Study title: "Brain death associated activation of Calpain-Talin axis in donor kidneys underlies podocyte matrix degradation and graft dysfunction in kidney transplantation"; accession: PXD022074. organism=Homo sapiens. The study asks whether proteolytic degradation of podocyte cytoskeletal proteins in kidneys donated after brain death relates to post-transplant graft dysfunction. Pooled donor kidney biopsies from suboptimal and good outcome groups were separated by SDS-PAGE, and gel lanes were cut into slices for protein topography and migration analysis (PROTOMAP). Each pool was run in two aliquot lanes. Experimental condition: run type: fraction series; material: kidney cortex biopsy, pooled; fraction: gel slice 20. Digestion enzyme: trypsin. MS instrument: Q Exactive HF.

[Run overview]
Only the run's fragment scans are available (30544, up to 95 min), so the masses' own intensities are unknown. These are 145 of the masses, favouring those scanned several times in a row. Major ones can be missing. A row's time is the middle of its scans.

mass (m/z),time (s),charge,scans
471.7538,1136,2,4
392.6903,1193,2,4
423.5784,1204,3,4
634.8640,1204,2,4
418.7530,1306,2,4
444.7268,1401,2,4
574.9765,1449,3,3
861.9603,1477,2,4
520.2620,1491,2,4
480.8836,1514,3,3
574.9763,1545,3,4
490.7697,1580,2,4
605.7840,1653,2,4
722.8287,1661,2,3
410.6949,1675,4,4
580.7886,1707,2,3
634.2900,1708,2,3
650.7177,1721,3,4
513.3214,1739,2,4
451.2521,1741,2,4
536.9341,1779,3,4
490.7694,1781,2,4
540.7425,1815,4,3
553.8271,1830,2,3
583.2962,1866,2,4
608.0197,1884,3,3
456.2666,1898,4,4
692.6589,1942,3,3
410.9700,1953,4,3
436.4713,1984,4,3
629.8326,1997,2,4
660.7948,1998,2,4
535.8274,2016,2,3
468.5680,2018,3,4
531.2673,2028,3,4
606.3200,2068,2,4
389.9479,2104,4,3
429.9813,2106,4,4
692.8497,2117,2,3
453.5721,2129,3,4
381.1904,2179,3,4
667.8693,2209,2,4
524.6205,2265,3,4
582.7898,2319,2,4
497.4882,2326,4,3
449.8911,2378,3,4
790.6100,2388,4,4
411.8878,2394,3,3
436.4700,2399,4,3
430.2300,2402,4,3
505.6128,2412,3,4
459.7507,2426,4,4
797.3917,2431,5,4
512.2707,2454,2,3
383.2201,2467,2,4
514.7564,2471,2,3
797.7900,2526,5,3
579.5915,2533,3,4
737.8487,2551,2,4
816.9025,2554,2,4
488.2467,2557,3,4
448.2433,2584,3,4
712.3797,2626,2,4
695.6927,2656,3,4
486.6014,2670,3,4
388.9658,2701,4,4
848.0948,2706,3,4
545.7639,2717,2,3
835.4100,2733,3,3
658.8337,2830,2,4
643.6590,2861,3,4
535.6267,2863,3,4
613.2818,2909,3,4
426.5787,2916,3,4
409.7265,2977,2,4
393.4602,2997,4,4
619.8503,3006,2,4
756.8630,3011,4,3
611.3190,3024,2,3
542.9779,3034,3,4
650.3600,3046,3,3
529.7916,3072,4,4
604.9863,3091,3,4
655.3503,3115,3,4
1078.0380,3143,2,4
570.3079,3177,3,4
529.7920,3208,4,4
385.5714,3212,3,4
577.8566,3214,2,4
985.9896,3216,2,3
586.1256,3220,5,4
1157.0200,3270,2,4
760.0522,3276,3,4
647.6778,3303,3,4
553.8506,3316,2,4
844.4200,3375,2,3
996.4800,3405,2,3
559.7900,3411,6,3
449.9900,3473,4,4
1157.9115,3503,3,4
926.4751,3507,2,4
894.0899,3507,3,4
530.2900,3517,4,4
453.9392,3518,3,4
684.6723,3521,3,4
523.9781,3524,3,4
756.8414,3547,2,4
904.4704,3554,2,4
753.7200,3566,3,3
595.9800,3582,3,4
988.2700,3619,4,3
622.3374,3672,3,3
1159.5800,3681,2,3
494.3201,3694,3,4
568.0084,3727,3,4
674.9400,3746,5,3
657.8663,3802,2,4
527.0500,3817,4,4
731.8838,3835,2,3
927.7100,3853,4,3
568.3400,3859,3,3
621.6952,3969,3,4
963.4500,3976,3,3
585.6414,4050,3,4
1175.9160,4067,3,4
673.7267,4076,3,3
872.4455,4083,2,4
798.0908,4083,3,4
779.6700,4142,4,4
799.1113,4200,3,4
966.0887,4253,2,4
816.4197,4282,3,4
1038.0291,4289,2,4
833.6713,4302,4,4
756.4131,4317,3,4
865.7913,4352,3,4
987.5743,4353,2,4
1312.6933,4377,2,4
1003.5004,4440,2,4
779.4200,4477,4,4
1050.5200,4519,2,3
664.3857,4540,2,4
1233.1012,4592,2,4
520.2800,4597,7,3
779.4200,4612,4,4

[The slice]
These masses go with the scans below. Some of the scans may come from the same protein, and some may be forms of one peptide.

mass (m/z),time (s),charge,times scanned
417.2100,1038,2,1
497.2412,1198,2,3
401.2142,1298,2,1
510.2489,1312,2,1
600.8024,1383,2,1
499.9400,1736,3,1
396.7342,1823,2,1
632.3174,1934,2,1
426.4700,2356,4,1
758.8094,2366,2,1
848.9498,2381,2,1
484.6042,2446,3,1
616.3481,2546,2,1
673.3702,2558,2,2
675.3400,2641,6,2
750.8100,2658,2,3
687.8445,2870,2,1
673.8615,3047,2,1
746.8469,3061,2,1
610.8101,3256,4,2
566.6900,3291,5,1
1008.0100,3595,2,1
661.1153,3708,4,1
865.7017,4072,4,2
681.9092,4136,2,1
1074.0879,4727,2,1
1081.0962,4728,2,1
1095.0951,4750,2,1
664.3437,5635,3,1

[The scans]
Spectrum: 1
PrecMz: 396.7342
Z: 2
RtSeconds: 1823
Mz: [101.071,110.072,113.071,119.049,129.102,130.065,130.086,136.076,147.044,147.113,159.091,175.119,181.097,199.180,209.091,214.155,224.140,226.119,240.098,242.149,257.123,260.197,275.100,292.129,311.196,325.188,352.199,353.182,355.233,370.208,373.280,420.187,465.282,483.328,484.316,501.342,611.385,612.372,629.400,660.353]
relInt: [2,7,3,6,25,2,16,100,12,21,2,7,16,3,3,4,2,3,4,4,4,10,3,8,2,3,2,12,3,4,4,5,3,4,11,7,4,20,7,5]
Peptide candidates:
* FGSQLIK, fairly high, 95%
Protein: Beta-alanine-activating enzyme (AASDH, Q4L235)
Ions assigned: 101.071 [imm. Q] | 129.102 [y1-H2O] | 130.086 [y1-NH3] | 147.113 [y1] | 260.197 [y2] | 292.129 [b3] | 355.233 [int QLI] | 373.280 [y3] | 420.187 [b4] | 483.328 [y4-H2O] | 484.316 [y4-NH3] | 501.342 [y4]

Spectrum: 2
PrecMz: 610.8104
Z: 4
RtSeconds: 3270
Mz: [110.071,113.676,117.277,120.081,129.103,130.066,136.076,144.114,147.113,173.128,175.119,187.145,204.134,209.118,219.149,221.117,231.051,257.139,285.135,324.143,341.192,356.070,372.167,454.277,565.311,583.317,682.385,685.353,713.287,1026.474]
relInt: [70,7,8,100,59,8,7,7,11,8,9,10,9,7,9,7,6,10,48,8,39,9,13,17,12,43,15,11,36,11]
Peptide candidates:
* HFSPEDLTVKVQDDFVEIHGK, high, 99%
Protein: Alpha-crystallin A chain (CRYAA, P02489)
Ions assigned: 110.071 [imm. H] | 120.081 [imm. F] | 129.103 [y1-H2O] | 147.113 [y1] | 204.134 [y2] | 257.139 [a2] | 285.135 [b2] | 341.192 [y3] | 372.167 [b3] | 454.277 [y4] | 565.311 [y5-H2O] | 583.317 [y5] | 682.385 [y6] | 713.287 [b6] | 1026.474 [b9]

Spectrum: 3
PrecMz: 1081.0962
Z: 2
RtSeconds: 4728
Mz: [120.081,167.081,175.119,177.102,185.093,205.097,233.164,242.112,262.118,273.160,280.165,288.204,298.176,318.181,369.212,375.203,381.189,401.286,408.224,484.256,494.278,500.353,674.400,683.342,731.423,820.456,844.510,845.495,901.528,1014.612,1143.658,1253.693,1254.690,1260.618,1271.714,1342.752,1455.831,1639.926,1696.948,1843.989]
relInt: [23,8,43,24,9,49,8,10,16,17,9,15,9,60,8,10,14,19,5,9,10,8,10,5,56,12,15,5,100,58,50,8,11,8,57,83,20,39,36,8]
Peptide candidates:
* GFLFGPSLAQELGLGC(pam)VLIR, fairly high, 90%
Protein: Adenine phosphoribosyltransferase (APRT, P07741)
Ions assigned: 120.081 [imm. F] | 167.081 [int PS-H2O] | 175.119 [y1] | 177.102 [a2] | 185.093 [int PS] | 205.097 [b2] | 242.112 [int GPS] | 280.165 [int PSL-H2O] | 288.204 [y2] | 298.176 [int PSL] | 318.181 [b3] | 369.212 [int PSLA] | 401.286 [y3] | 500.353 [y4] | 674.400 [y5] | 731.423 [y6] | 820.456 [y15++] | 844.510 [y7] | 901.528 [y8] | 1014.612 [y9] | 1143.658 [y10] | 1253.693 [y11-H2O] | 1254.690 [y11-NH3] | 1271.714 [y11] | 1342.752 [y12] | 1455.831 [y13] | 1639.926 [y15] | 1696.948 [y16] | 1843.989 [y17]

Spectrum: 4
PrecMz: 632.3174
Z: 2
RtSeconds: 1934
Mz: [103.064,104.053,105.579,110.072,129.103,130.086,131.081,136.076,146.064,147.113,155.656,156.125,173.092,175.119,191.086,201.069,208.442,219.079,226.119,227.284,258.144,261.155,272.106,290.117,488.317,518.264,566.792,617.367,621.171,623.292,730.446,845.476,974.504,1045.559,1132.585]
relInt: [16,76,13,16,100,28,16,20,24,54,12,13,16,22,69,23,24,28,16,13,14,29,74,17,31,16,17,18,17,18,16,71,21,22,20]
Peptide candidates:
* MSAEDIEKVNK, high, 99%
Protein: Malignant T-cell-amplified sequence 1 (MCTS1, Q9ULC4) (or a close relative)
Ions assigned: 104.053 [imm. M] | 129.103 [y1-H2O] | 130.086 [y1-NH3] | 147.113 [y1] | 191.086 [a2] | 201.069 [b2-H2O] | 219.079 [b2] | 258.144 [int EK] | 261.155 [y2] | 272.106 [b3-H2O] | 290.117 [b3] | 488.317 [y4] | 566.792 [y10++] | 617.367 [y5] | 730.446 [y6] | 845.476 [y7] | 974.504 [y8] | 1045.559 [y9] | 1132.585 [y10]

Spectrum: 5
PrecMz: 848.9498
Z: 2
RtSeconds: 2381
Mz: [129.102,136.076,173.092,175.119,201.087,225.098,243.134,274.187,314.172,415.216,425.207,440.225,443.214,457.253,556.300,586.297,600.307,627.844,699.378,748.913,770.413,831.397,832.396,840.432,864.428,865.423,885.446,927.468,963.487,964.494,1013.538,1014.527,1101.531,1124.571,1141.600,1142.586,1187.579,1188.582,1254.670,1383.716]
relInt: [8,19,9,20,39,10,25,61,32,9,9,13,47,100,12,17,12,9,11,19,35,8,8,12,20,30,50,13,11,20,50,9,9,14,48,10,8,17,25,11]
Peptide candidates:
* AELEIQKDALEPGQR, high, 99%
Protein: Adenine phosphoribosyltransferase (APRT, P07741)
Ions assigned: 173.092 [a2] | 175.119 [y1] | 201.087 [b2] | 243.134 [int EL] | 314.172 [b3] | 415.216 [a4] | 425.207 [b4-H2O] | 440.225 [y4-NH3] | 443.214 [b4] | 457.253 [y4] | 556.300 [b5] | 586.297 [y5] | 627.844 [y11++] | 699.378 [y6] | 748.913 [y13++] | 770.413 [y7] | 840.432 [parent-NH3++] | 885.446 [y8] | 927.468 [b8] | 1013.538 [y9] | 1124.571 [y10-NH3] | 1141.600 [y10] | 1254.670 [y11] | 1383.716 [y12]
Likely interfering peptide: GSYSLSHVYTPNDVR (2+), giving 274.187 [y2] | 600.307 [y5] | 831.397 [b8] | 963.487 [y8] | 1187.579 [y10]

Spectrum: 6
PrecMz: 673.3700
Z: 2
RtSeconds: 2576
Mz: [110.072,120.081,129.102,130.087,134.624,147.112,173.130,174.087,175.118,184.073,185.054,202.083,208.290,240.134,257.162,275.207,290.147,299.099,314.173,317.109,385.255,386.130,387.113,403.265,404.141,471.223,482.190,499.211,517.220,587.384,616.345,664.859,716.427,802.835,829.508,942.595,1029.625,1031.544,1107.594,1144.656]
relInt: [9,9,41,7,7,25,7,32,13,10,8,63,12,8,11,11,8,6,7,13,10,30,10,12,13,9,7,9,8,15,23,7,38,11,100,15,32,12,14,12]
Peptide candidates:
* NSDSILEAIQKK, high, 99%
Protein: NADH dehydrogenase [ubiquinone] flavoprotein 2, mitochondrial (NDUFV2, P19404)
Ions assigned: 129.102 [y1-H2O] | 130.087 [y1-NH3] | 147.112 [y1] | 174.087 [a2] | 184.073 [b2-H2O] | 185.054 [b2-NH3] | 202.083 [b2] | 257.162 [int QK] | 275.207 [y2] | 299.099 [b3-H2O] | 317.109 [b3] | 385.255 [y3-H2O] | 386.130 [b4-H2O] | 387.113 [b4-NH3] | 403.265 [y3] | 404.141 [b4] | 499.211 [b5-H2O] | 517.220 [b5] | 587.384 [y5] | 616.345 [y11++] | 664.859 [parent-NH3++] | 716.427 [y6] | 829.508 [y7] | 942.595 [y8] | 1029.625 [y9] | 1144.656 [y10]

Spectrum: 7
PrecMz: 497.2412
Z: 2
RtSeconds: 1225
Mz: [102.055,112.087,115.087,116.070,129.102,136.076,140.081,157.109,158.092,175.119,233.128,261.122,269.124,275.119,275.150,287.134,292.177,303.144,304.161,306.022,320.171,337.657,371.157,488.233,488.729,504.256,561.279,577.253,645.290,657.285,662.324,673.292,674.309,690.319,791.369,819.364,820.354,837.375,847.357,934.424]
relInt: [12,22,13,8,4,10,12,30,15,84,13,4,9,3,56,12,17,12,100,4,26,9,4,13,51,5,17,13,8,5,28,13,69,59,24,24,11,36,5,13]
Peptide candidates:
* RYPSGEER, high, 99%
Protein: NADH dehydrogenase [ubiquinone] iron-sulfur protein 8, mitochondrial (NDUFS8, O00217)
Ions assigned: 102.055 [imm. E] | 112.087 [imm. R-NH3] | 136.076 [imm. Y] | 157.109 [y1-H2O] | 158.092 [y1-NH3] | 175.119 [y1] | 233.128 [int YP-CO] | 261.122 [int YP] | 287.134 [y2-NH3] | 292.177 [a2] | 303.144 [b2-NH3] | 304.161 [y2] | 320.171 [b2] | 337.657 [y6++] | 371.157 [int PSGE] | 488.233 [parent-H2O++] | 488.729 [parent-NH3++] | 504.256 [b4] | 561.279 [b5] | 577.253 [y5] | 657.285 [y6-NH3] | 662.324 [a6] | 673.292 [b6-NH3] | 674.309 [y6] | 690.319 [b6] | 791.369 [a7] | 819.364 [b7] | 820.354 [y7-NH3] | 837.375 [y7]

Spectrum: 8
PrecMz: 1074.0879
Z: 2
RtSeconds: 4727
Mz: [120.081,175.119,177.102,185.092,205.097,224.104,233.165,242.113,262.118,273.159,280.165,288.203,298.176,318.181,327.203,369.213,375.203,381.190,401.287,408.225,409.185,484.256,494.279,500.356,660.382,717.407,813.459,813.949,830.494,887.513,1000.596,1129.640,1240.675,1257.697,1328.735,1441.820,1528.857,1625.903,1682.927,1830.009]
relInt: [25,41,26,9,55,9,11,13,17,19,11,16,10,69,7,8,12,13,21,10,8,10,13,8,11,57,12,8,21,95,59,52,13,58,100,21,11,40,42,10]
Relative to scan 3, this peptide measures about 14.02 Da lighter. Shared peaks include that scan's b2, b3, y1, y2, y3 and y4. Shifted by that mass: that scan's y5 to 660.382, y6 to 717.407, y7 to 830.494, y8 to 887.513, y9 to 1000.596.
Peptide candidates:
* GFLFGPSLAQELGLGC(cam)VLIR, high, 99%
Protein: Adenine phosphoribosyltransferase (APRT, P07741)
Ions assigned: 120.081 [imm. F] | 175.119 [y1] | 177.102 [a2] | 185.092 [int PS] | 205.097 [b2] | 224.104 [int GPS-H2O] | 242.113 [int GPS] | 280.165 [int PSL-H2O] | 288.203 [y2] | 298.176 [int PSL] | 318.181 [b3] | 369.213 [int PSLA] | 401.287 [y3] | 408.225 [int FLF] | 500.356 [y4] | 660.382 [y5] | 717.407 [y6] | 813.459 [y15++] | 830.494 [y7] | 887.513 [y8] | 1000.596 [y9] | 1129.640 [y10] | 1240.675 [y11-NH3] | 1257.697 [y11] | 1328.735 [y12] | 1441.820 [y13] | 1528.857 [y14] | 1625.903 [y15] | 1682.927 [y16] | 1830.009 [y17]

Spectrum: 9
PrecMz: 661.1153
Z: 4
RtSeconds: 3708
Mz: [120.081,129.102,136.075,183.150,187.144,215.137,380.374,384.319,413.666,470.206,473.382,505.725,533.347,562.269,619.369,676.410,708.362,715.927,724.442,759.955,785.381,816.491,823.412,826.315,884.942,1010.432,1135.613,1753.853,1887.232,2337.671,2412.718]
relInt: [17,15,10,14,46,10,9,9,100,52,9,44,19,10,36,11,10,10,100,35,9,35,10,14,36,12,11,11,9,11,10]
Peptide candidates:
* DRHC(cam)AADLALAPLGDAQLVLLRPR, fairly high, 90%
Protein: Peptidyl-tRNA hydrolase (PTRH1, Q86Y79)
Ions assigned: 413.666 [b7++] | 470.206 [b8++] | 505.725 [b9++] | 533.347 [y9++] | 562.269 [b10++] | 619.369 [y11++] | 715.927 [y13-NH3++] | 724.442 [y13++] | 759.955 [y14++] | 816.491 [y15++] | 826.315 [b7] | 1010.432 [b9]

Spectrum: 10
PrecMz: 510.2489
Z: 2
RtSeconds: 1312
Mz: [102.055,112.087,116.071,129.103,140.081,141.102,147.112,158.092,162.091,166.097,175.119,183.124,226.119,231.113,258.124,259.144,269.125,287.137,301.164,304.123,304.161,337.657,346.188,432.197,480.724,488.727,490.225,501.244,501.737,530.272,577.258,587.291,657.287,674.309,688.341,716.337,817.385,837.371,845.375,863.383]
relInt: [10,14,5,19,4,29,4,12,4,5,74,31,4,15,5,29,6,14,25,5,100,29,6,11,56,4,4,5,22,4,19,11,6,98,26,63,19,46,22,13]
Compared with scan 7, this peptide measures about 26.02 Da heavier. Shared peaks include that scan's y1, y2, y5, y6, y6++ and y7. Moved by the same mass: scan 7's b2 to 346.188, b4 to 530.272, b5 to 587.291, b6 to 716.337, b7 to 845.375.
Peptide candidates:
* (+26)-RYPSGEER, fairly high, 90%
Protein: NADH dehydrogenase [ubiquinone] iron-sulfur protein 8, mitochondrial (NDUFS8, O00217)
Ions assigned: 102.055 [imm. E] | 112.087 [imm. R-NH3] | 158.092 [y1-NH3] | 175.119 [y1] | 183.124 [b1] | 287.137 [y2-NH3] | 304.161 [y2] | 337.657 [y6++] | 346.188 [b2] | 490.225 [y4] | 501.244 [parent-H2O++] | 501.737 [parent-NH3++] | 530.272 [b4] | 577.258 [y5] | 587.291 [b5] | 657.287 [y6-NH3] | 674.309 [y6] | 688.341 [a6] | 716.337 [b6] | 817.385 [a7] | 837.371 [y7] | 845.375 [b7]

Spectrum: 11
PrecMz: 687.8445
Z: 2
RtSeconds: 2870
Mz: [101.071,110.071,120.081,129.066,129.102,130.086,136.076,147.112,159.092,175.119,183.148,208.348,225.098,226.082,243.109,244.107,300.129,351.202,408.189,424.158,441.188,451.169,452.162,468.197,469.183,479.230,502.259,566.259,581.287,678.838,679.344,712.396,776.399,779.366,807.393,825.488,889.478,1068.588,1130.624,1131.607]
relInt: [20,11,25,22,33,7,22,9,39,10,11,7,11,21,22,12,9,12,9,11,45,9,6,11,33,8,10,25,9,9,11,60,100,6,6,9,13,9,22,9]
Peptide candidates:
* QNGWLPISAM(ox)NK, high, 99%
Protein: NADH dehydrogenase [ubiquinone] flavoprotein 2, mitochondrial (NDUFV2, P19404)
Ions assigned: 101.071 [a1] | 129.102 [y1-H2O] | 130.086 [y1-NH3] | 147.112 [y1] | 159.092 [imm. W] | 225.098 [b2-H2O] | 226.082 [b2-NH3] | 243.109 [b2] | 244.107 [int GW] | 300.129 [b3] | 408.189 [y3] | 468.197 [b4-H2O] | 469.183 [b4-NH3] | 479.230 [y4] | 502.259 [y5-CH4SO] | 566.259 [y5] | 581.287 [b5-H2O] | 678.838 [parent-H2O++] | 679.344 [y6] | 712.396 [y7-CH4SO] | 776.399 [y7] | 889.478 [y8] | 1068.588 [y10-CH4SO]

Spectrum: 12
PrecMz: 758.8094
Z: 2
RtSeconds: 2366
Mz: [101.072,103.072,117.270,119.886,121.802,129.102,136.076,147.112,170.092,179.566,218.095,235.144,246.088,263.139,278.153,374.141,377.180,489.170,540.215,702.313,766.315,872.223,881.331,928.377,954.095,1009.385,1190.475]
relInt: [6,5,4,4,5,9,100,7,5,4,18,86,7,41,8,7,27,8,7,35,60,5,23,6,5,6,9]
Peptide candidates:
* YVNMQDPEM(ox)DMK, fairly high, 95%
* YVNMQDPEMDM(ox)K, very low, 5%
Protein: NADH dehydrogenase [ubiquinone] iron-sulfur protein 8, mitochondrial (NDUFS8, O00217)
Ions assigned (best match): 101.072 [imm. Q] | 129.102 [y1-H2O] | 136.076 [imm. Y] | 147.112 [y1] | 218.095 [int NM-CO] | 235.144 [a2] | 246.088 [int NM] | 263.139 [b2] | 278.153 [y2] | 377.180 [b3] | 540.215 [y4] | 702.313 [y6-CH4SO] | 766.315 [y6] | 881.331 [y7] | 1009.385 [y8] | 1190.475 [y10-CH4SO]

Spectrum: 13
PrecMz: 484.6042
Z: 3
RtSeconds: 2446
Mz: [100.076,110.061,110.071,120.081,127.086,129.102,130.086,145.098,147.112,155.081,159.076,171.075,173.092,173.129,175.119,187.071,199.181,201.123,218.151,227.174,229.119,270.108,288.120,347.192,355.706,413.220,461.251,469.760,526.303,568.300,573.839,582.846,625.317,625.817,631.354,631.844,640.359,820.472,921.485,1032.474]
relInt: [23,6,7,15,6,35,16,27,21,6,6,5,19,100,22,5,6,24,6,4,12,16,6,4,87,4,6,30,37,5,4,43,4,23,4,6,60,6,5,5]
Peptide candidates:
* ATDLILDHIRER, high, 99%
Protein: Peptidyl-tRNA hydrolase (PTRH1, Q86Y79)
Ions assigned: 110.071 [imm. H] | 145.098 [a2] | 155.081 [b2-H2O] | 173.092 [b2] | 175.119 [y1] | 199.181 [int LI-CO] | 201.123 [int DL-CO] | 227.174 [int LI] | 229.119 [int DL] | 270.108 [b3-H2O] | 288.120 [b3] | 347.192 [y5-NH3++] | 355.706 [y5++] | 413.220 [y6++] | 461.251 [y7-NH3++] | 469.760 [y7++] | 526.303 [y8++] | 573.839 [y9-H2O++] | 582.846 [y9++] | 631.354 [y10-H2O++] | 631.844 [y10-NH3++] | 640.359 [y10++] | 921.485 [y7-NH3]

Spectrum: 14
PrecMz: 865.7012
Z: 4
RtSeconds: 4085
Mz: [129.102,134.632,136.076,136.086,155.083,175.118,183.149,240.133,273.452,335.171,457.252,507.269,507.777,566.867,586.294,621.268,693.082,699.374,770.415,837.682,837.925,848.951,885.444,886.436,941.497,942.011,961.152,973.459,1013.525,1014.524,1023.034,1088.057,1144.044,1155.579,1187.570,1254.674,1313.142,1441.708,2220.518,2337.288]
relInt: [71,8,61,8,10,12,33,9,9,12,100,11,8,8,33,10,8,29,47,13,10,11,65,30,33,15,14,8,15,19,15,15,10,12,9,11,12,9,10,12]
Against scan 5, the neutral mass is about 1762.89 Da heavier. Recurring here: scan 5's y1, y4, y5, y6, y7, y8, y9 and y11.
Peptide candidates:
* LPGPTLWASYSLEYGKAELEIQKDALEPGQR, fairly high, 90%
Protein: Adenine phosphoribosyltransferase (APRT, P07741)
Ions assigned: 136.076 [imm. Y] | 155.083 [int PG] | 175.118 [y1] | 183.149 [a2] | 457.252 [y4] | 507.269 [y9++] | 586.294 [y5] | 699.374 [y6] | 770.415 [y7] | 848.951 [y15++] | 885.444 [y8] | 941.497 [y17++] | 961.152 [y25+++] | 1013.525 [y9] | 1014.524 [y18-NH3++] | 1023.034 [y18++] | 1155.579 [b11-H2O] | 1254.674 [y11]

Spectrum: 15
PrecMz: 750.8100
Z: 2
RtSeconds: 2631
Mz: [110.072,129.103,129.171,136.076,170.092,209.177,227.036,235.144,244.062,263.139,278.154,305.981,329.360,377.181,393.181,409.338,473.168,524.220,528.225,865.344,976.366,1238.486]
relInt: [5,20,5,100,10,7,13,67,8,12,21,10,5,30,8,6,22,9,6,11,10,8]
Relative to scan 12, this peptide measures about 16.00 Da lighter. The peaks in common include that scan's b2, b3 and y2. Moved by the same mass: scan 12's y4 to 524.220, y7 to 865.344.
Peptide candidates:
* YVNMQDPEMDMK, high, 99%
Protein: NADH dehydrogenase [ubiquinone] iron-sulfur protein 8, mitochondrial (NDUFS8, O00217)
Ions assigned: 129.103 [y1-H2O] | 136.076 [imm. Y] | 235.144 [a2] | 263.139 [b2] | 278.154 [y2] | 377.181 [b3] | 393.181 [y3] | 473.168 [int DPEM] | 524.220 [y4] | 865.344 [y7] | 1238.486 [y10]

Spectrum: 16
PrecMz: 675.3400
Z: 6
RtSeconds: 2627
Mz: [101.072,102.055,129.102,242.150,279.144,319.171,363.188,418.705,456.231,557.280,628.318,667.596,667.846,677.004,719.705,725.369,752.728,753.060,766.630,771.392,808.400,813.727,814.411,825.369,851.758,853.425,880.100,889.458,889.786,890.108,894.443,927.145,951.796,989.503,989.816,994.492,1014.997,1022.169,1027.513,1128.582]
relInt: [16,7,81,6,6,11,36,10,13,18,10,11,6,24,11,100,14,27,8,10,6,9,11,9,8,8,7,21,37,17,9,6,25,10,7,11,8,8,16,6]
Peptide candidates:
* VKTDRPLPENPYHSRPRPDPSPEIEGDLQPATHGSR as its M+1 isotope, low, 50%
* VKTDRPLPEN(deam)PYHSRPRPDPSPEIEGDLQPATHGSR, very low, 15%
* something unlisted, very low, 35%
Protein: NADH dehydrogenase [ubiquinone] 1 alpha subcomplex subunit 8 (NDUFA8, P51970), if the peptide is right
Ions assigned (best match): 101.072 [imm. Q] | 102.055 [imm. E] | 242.150 [int LQ] | 279.144 [y5++] | 319.171 [y3] | 363.188 [y7++] | 418.705 [y8-NH3++] | 456.231 [y4] | 557.280 [y5] | 628.318 [y6] | 725.369 [y7] | 752.728 [b19+++] | 753.060 [b19+++ iso1] | 853.425 [y8] | 889.458 [b23+++] | 889.786 [b23+++ iso1] | 927.145 [b24+++] | 1027.513 [b27+++] | 1128.582 [b19++]

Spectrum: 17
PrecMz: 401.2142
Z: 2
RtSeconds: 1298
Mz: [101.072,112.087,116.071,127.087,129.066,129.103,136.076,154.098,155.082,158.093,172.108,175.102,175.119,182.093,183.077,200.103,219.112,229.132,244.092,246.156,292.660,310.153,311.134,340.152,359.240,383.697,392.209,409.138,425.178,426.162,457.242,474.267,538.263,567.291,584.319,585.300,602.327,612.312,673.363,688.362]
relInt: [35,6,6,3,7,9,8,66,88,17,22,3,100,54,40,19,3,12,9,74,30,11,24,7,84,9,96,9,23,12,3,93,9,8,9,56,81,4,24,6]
Peptide candidates:
* QAQDLAR, high, 99%
Protein: GTPase HRas (HRAS, P01112) (or a close relative)
Ions assigned: 101.072 [a1] | 112.087 [imm. R-NH3] | 158.093 [y1-NH3] | 172.108 [a2] | 175.119 [y1] | 182.093 [b2-H2O] | 183.077 [b2-NH3] | 200.103 [b2] | 229.132 [y2-NH3] | 244.092 [int QD] | 246.156 [y2] | 292.660 [y5-H2O++] | 310.153 [b3-H2O] | 311.134 [b3-NH3] | 359.240 [y3] | 392.209 [parent-H2O++] | 425.178 [b4-H2O] | 426.162 [b4-NH3] | 457.242 [y4-NH3] | 474.267 [y4] | 538.263 [b5-H2O] | 584.319 [y5-H2O] | 585.300 [y5-NH3] | 602.327 [y5] | 673.363 [y6]

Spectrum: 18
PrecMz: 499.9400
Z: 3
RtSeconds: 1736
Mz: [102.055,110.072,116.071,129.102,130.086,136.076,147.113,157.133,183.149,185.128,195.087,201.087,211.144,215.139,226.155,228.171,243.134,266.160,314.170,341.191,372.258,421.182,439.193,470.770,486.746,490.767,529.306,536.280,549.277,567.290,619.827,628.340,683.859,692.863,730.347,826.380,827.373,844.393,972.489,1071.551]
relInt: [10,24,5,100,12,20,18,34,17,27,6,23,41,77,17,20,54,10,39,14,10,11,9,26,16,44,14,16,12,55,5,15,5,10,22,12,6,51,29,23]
Peptide candidates:
* IEAIVKNYPEGHK, high, 99%
Protein: NADH dehydrogenase [ubiquinone] flavoprotein 2, mitochondrial (NDUFV2, P19404)
Ions assigned: 102.055 [imm. E] | 110.072 [imm. H] | 129.102 [y1-H2O] | 130.086 [y1-NH3] | 136.076 [imm. Y] | 147.113 [y1] | 157.133 [int AI-CO] | 185.128 [int AI] | 195.087 [int GH] | 201.087 [int EA] | 215.139 [a2] | 228.171 [int VK] | 243.134 [b2] | 266.160 [y2-H2O] | 314.170 [b3] | 341.191 [y3] | 421.182 [int PEGH] | 486.746 [y8++] | 536.280 [y9++] | 549.277 [y5-H2O] | 567.290 [y5] | 619.827 [y11-NH3++] | 628.340 [y11++] | 683.859 [y12-H2O++] | 692.863 [y12++] | 730.347 [y6] | 826.380 [y7-H2O] | 827.373 [y7-NH3] | 844.393 [y7] | 972.489 [y8] | 1071.551 [y9]

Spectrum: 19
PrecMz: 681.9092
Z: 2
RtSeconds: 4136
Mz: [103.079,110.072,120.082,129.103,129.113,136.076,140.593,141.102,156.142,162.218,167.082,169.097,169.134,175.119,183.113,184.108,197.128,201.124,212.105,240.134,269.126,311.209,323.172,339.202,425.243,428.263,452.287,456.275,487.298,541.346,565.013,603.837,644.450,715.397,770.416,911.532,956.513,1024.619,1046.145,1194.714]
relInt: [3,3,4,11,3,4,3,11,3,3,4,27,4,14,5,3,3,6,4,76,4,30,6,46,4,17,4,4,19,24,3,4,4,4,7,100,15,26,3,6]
Peptide candidates:
* (+26)-AAAVLPVLDLAQR, fairly high, 85%
* something unlisted, very low, 15%
Protein: NADH dehydrogenase [ubiquinone] flavoprotein 2, mitochondrial (NDUFV2, P19404)
Ions assigned: 129.113 [imm. R] | 141.102 [a2] | 169.097 [b2] | 169.134 [int PV-CO] | 175.119 [y1] | 197.128 [int PV] | 240.134 [b3] | 311.209 [a4] | 339.202 [b4] | 425.243 [int PVLD] | 452.287 [b5] | 456.275 [y8++] | 487.298 [y4] | 911.532 [y8] | 1024.619 [y9] | 1194.714 [y11]

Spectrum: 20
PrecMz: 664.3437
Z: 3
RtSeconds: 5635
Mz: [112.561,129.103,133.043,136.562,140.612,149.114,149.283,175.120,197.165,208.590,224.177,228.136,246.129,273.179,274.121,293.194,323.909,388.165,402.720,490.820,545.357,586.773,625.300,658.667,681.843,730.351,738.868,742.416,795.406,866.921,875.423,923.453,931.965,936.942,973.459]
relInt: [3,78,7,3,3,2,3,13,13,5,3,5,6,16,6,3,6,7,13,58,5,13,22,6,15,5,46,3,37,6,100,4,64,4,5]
Peptide candidates:
* KLC(cam)LNIC(cam)VGESGDRLTR, high, 99%
Protein: Large ribosomal subunit protein uL5 (RPL11, P62913)
Ions assigned: 133.043 [imm. C(cam)] | 175.120 [y1] | 224.177 [b2-H2O] | 228.136 [int LN] | 246.129 [int LC(cam)-CO] | 273.179 [y4++] | 274.121 [int LC(cam)] | 388.165 [int C(cam)LN] | 402.720 [y7++] | 545.357 [y4] | 625.300 [y11++] | 658.667 [parent-NH3+++] | 681.843 [y12++] | 730.351 [y13-NH3++] | 738.868 [y13++] | 795.406 [y14++] | 866.921 [y15-NH3++] | 875.423 [y15++] | 923.453 [y16-NH3++] | 931.965 [y16++] | 973.459 [y9-NH3]

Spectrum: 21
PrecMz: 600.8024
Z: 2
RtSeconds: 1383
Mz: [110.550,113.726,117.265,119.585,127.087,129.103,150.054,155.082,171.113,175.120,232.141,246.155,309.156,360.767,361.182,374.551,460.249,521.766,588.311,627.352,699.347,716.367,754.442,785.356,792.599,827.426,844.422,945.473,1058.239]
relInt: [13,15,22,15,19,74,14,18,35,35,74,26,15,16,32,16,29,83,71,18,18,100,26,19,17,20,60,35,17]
Peptide candidates:
* TGPTQQQVEGR, high, 99%
Protein: MAPK regulated corepressor interacting protein 2 (MCRIP2, Q9BUT9)
Ions assigned: 127.087 [int GP-CO] | 155.082 [int GP] | 175.120 [y1] | 232.141 [y2] | 361.182 [y3] | 460.249 [y4] | 521.766 [y9++] | 588.311 [y5] | 699.347 [y6-NH3] | 716.367 [y6] | 844.422 [y7] | 945.473 [y8]

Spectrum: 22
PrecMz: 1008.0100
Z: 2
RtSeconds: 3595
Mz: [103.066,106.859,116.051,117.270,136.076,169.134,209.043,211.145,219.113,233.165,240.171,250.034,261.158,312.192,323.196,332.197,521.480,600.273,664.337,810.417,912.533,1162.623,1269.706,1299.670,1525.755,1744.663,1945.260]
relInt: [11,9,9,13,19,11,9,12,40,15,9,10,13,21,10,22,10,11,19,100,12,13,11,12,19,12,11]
Peptide candidates: no peptide assigned

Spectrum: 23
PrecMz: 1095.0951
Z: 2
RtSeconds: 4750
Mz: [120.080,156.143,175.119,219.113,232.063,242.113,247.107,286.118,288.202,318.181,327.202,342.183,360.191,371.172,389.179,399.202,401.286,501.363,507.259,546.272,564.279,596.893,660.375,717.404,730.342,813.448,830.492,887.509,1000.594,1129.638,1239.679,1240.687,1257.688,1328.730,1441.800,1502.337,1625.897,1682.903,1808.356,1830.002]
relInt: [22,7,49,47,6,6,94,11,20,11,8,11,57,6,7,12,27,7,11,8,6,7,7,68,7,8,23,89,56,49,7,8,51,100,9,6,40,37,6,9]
Against scan 8, this peptide measures about 42.01 Da heavier. Recurring here: scan 8's y10, y11, y12, y13, y15, y15++, y16 and y17. Moved by the same mass: scan 8's b2 to 247.107, b3 to 360.191.
Peptide candidates:
* (ac)-GFLFGPSLAQELGLGC(cam)VLIR, medium, 80%
* something unlisted, very low, 20%
Protein: Adenine phosphoribosyltransferase (APRT, P07741), if the peptide is right
Ions assigned: 120.080 [imm. F] | 175.119 [y1] | 219.113 [a2] | 242.113 [int GPS] | 247.107 [b2] | 288.202 [y2] | 318.181 [int LFG] | 342.183 [b3-H2O] | 360.191 [b3] | 389.179 [int FGPS] | 401.286 [y3] | 507.259 [b4] | 546.272 [b5-H2O] | 564.279 [b5] | 660.375 [y5] | 717.404 [y6] | 730.342 [b7-H2O] | 813.448 [y15++] | 830.492 [y7] | 887.509 [y8] | 1000.594 [y9] | 1129.638 [y10] | 1239.679 [y11-H2O] | 1240.687 [y11-H2O iso1] | 1257.688 [y11] | 1328.730 [y12] | 1441.800 [y13] | 1625.897 [y15] | 1682.903 [y16] | 1830.002 [y17]

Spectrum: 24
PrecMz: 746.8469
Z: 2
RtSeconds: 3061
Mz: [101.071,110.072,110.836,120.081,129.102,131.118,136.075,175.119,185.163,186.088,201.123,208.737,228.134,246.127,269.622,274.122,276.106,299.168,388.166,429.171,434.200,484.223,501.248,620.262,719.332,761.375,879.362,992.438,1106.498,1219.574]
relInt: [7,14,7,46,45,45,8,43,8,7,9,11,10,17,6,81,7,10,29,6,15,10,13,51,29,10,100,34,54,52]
Peptide candidates:
* LC(cam)LNIC(cam)VGESGDR, high, 99%
Protein: Large ribosomal subunit protein uL5 (RPL11, P62913)
Ions assigned: 175.119 [y1] | 228.134 [int LN] | 246.127 [a2] | 274.122 [b2] | 388.166 [int C(cam)LN] | 434.200 [y4] | 484.223 [b4-NH3] | 501.248 [b4] | 620.262 [y6] | 719.332 [y7] | 879.362 [y8] | 992.438 [y9] | 1106.498 [y10] | 1219.574 [y11]

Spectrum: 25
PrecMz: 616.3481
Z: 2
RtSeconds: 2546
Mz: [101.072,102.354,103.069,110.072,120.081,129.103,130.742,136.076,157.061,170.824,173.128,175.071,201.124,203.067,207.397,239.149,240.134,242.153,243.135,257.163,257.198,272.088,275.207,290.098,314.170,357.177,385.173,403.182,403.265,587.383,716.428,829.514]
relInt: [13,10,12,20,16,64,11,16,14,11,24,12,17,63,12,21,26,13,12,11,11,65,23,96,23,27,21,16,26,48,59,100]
Compared with scan 6, the neutral mass is about 114.04 Da lighter. Shared peaks include that scan's y2, y3, y5, y6 and y7. Moved by the same mass: scan 6's b3 to 203.067 (b2 here), b4 to 290.098 (b3 here), b5 to 403.182 (b4 here).
Peptide candidates:
* SDSILEAIQKK, high, 99%
Protein: NADH dehydrogenase [ubiquinone] flavoprotein 2, mitochondrial (NDUFV2, P19404)
Ions assigned: 101.072 [imm. Q] | 129.103 [y1-H2O] | 173.128 [int SI-CO] | 175.071 [a2] | 201.124 [int SI] | 203.067 [b2] | 243.135 [int LE] | 257.163 [int QK] | 257.198 [y2-H2O] | 272.088 [b3-H2O] | 275.207 [y2] | 290.098 [b3] | 314.170 [int LEA] | 385.173 [b4-H2O] | 403.182 [b4] | 403.265 [y3] | 587.383 [y5] | 716.428 [y6] | 829.514 [y7]

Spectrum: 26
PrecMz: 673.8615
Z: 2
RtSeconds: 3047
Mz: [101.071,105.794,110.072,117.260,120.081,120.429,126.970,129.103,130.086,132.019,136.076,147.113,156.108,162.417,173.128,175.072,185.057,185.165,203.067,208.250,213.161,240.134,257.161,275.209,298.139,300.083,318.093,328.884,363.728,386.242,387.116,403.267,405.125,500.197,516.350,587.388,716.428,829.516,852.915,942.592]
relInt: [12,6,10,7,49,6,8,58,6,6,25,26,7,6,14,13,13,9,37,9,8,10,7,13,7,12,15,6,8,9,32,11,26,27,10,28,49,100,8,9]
Against scan 6, the neutral mass is about 0.98 Da heavier. The peaks in common include that scan's y1, y2, y3, y5, y6, y7 and y8. Moved by the same mass: scan 6's b2 to 203.067, b3 to 318.093, b4 to 405.125.
Peptide candidates:
* N(deam)SDSILEAIQKK, high, 98%
Protein: NADH dehydrogenase [ubiquinone] flavoprotein 2, mitochondrial (NDUFV2, P19404)
Ions assigned: 101.071 [imm. Q] | 129.103 [y1-H2O] | 130.086 [y1-NH3] | 147.113 [y1] | 175.072 [a2] | 185.057 [b2-H2O] | 203.067 [b2] | 257.161 [int QK] | 275.209 [y2] | 300.083 [b3-H2O] | 318.093 [b3] | 386.242 [y3-NH3] | 387.116 [b4-H2O] | 403.267 [y3] | 405.125 [b4] | 500.197 [b5-H2O] | 516.350 [y4] | 587.388 [y5] | 716.428 [y6] | 829.516 [y7] | 942.592 [y8]

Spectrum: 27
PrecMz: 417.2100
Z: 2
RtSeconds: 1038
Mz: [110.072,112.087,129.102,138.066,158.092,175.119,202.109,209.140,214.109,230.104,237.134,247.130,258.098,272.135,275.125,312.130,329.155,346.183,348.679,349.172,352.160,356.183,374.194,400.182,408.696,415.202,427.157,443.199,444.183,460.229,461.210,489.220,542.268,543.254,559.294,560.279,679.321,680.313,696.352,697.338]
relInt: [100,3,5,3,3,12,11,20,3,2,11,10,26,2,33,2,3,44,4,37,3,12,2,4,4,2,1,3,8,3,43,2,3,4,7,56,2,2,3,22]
Peptide candidates:
* HHVNGNR, high, 99%
Protein: Mitochondrial peptide methionine sulfoxide reductase (MSRA, Q9UJ68)
Ions assigned: 110.072 [imm. H] | 112.087 [imm. R-NH3] | 158.092 [y1-NH3] | 175.119 [y1] | 209.140 [int HV-CO] | 237.134 [int HV] | 247.130 [a2] | 272.135 [y2-NH3] | 275.125 [b2] | 329.155 [y3-NH3] | 346.183 [y3] | 348.679 [y6++] | 356.183 [b3-H2O] | 374.194 [b3] | 408.696 [parent-NH3++] | 443.199 [y4-NH3] | 460.229 [y4] | 542.268 [y5-NH3] | 559.294 [y5] | 679.321 [y6-NH3] | 696.352 [y6]

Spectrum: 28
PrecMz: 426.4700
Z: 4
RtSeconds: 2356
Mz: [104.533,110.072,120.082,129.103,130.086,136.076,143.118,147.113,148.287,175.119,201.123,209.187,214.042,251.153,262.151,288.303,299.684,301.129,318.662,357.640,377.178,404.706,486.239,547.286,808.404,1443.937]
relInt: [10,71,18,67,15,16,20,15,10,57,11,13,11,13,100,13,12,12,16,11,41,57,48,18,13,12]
Peptide candidates:
* ATHGGRIDYIAGLDSR as its M+1 isotope, fairly high, 90%
Protein: Adenine phosphoribosyltransferase (APRT, P07741)
Ions assigned: 110.072 [imm. H] | 136.076 [imm. Y] | 175.119 [y1] | 262.151 [y2] | 377.178 [y3] | 404.706 [b8++] | 486.239 [b9++] | 547.286 [y5] | 808.404 [b8]

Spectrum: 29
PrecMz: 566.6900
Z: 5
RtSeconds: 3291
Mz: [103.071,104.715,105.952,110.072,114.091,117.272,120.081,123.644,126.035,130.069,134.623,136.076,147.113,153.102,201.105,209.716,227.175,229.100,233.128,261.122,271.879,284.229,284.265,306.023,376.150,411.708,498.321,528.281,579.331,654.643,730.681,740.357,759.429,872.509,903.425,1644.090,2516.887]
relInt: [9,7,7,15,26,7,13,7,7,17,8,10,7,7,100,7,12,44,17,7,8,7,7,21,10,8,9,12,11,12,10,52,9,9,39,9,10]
Peptide candidates: not identified

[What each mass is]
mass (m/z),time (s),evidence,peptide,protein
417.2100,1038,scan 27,HHVNGNR,MSRA
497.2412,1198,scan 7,RYPSGEER,NDUFS8
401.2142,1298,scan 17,QAQDLAR,HRAS (or a close relative)
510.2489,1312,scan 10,(+26)-RYPSGEER,NDUFS8
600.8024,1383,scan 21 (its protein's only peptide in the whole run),TGPTQQQVEGR,MCRIP2 (rests on one peptide)
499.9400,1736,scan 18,IEAIVKNYPEGHK,NDUFV2
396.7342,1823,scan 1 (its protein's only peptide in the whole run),FGSQLIK,AASDH (rests on one peptide)
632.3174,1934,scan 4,MSAEDIEKVNK,MCTS1 (or a close relative)
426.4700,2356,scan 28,ATHGGRIDYIAGLDSR as its M+1 isotope,APRT
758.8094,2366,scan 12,YVNMQDPEM(ox)DMK (site uncertain),NDUFS8
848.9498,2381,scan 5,AELEIQKDALEPGQR,APRT
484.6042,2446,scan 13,ATDLILDHIRER,PTRH1
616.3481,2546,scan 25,SDSILEAIQKK,NDUFV2
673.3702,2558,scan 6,NSDSILEAIQKK,NDUFV2
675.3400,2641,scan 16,VKTDRPLPENPYHSRPRPDPSPEIEGDLQPATHGSR as its M+1 isotope (uncertain),"NDUFA8, if the peptide is right"
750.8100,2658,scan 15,YVNMQDPEMDMK,NDUFS8
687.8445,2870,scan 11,QNGWLPISAM(ox)NK,NDUFV2
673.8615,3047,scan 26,N(deam)SDSILEAIQKK,NDUFV2
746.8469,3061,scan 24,LC(cam)LNIC(cam)VGESGDR,RPL11
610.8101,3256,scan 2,HFSPEDLTVKVQDDFVEIHGK,CRYAA
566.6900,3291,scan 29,unassigned,-
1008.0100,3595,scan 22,unassigned,-
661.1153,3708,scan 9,DRHC(cam)AADLALAPLGDAQLVLLRPR,PTRH1
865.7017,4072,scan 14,LPGPTLWASYSLEYGKAELEIQKDALEPGQR,APRT
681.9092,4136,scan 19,(+26)-AAAVLPVLDLAQR,NDUFV2
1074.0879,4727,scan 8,GFLFGPSLAQELGLGC(cam)VLIR,APRT
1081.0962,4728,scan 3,GFLFGPSLAQELGLGC(pam)VLIR,APRT
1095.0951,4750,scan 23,(ac)-GFLFGPSLAQELGLGC(cam)VLIR (uncertain),"APRT, if the peptide is right"
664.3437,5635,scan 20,KLC(cam)LNIC(cam)VGESGDRLTR,RPL11

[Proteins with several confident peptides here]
- Scans 3, 5, 8, 14 and 28: 4 peptides of Adenine phosphoribosyltransferase (APRT, P07741). These scans cover residues 52-87 and 92-122 of its 180 residues. Scan 23 may belong here too.
- Scans 6, 11, 18, 19, 25 and 26: 5 peptides of NADH dehydrogenase [ubiquinone] flavoprotein 2, mitochondrial (NDUFV2, P19404). These scans cover residues 63-100 and 144-155 of its 249 residues.
- Scans 7, 10, 12 and 15: 2 peptides of NADH dehydrogenase [ubiquinone] iron-sulfur protein 8, mitochondrial (NDUFS8, O00217). These scans cover residues 38-49 and 103-110 of its 210 residues.
- Scans 9 and 13: 2 peptides of Peptidyl-tRNA hydrolase (PTRH1, Q86Y79). These scans cover residues 69-92 and 195-206 of its 214 residues.
- Scans 20 and 24: 2 peptides of Large ribosomal subunit protein uL5 (RPL11, P62913). These scans cover residues 19-35 of its 178 residues.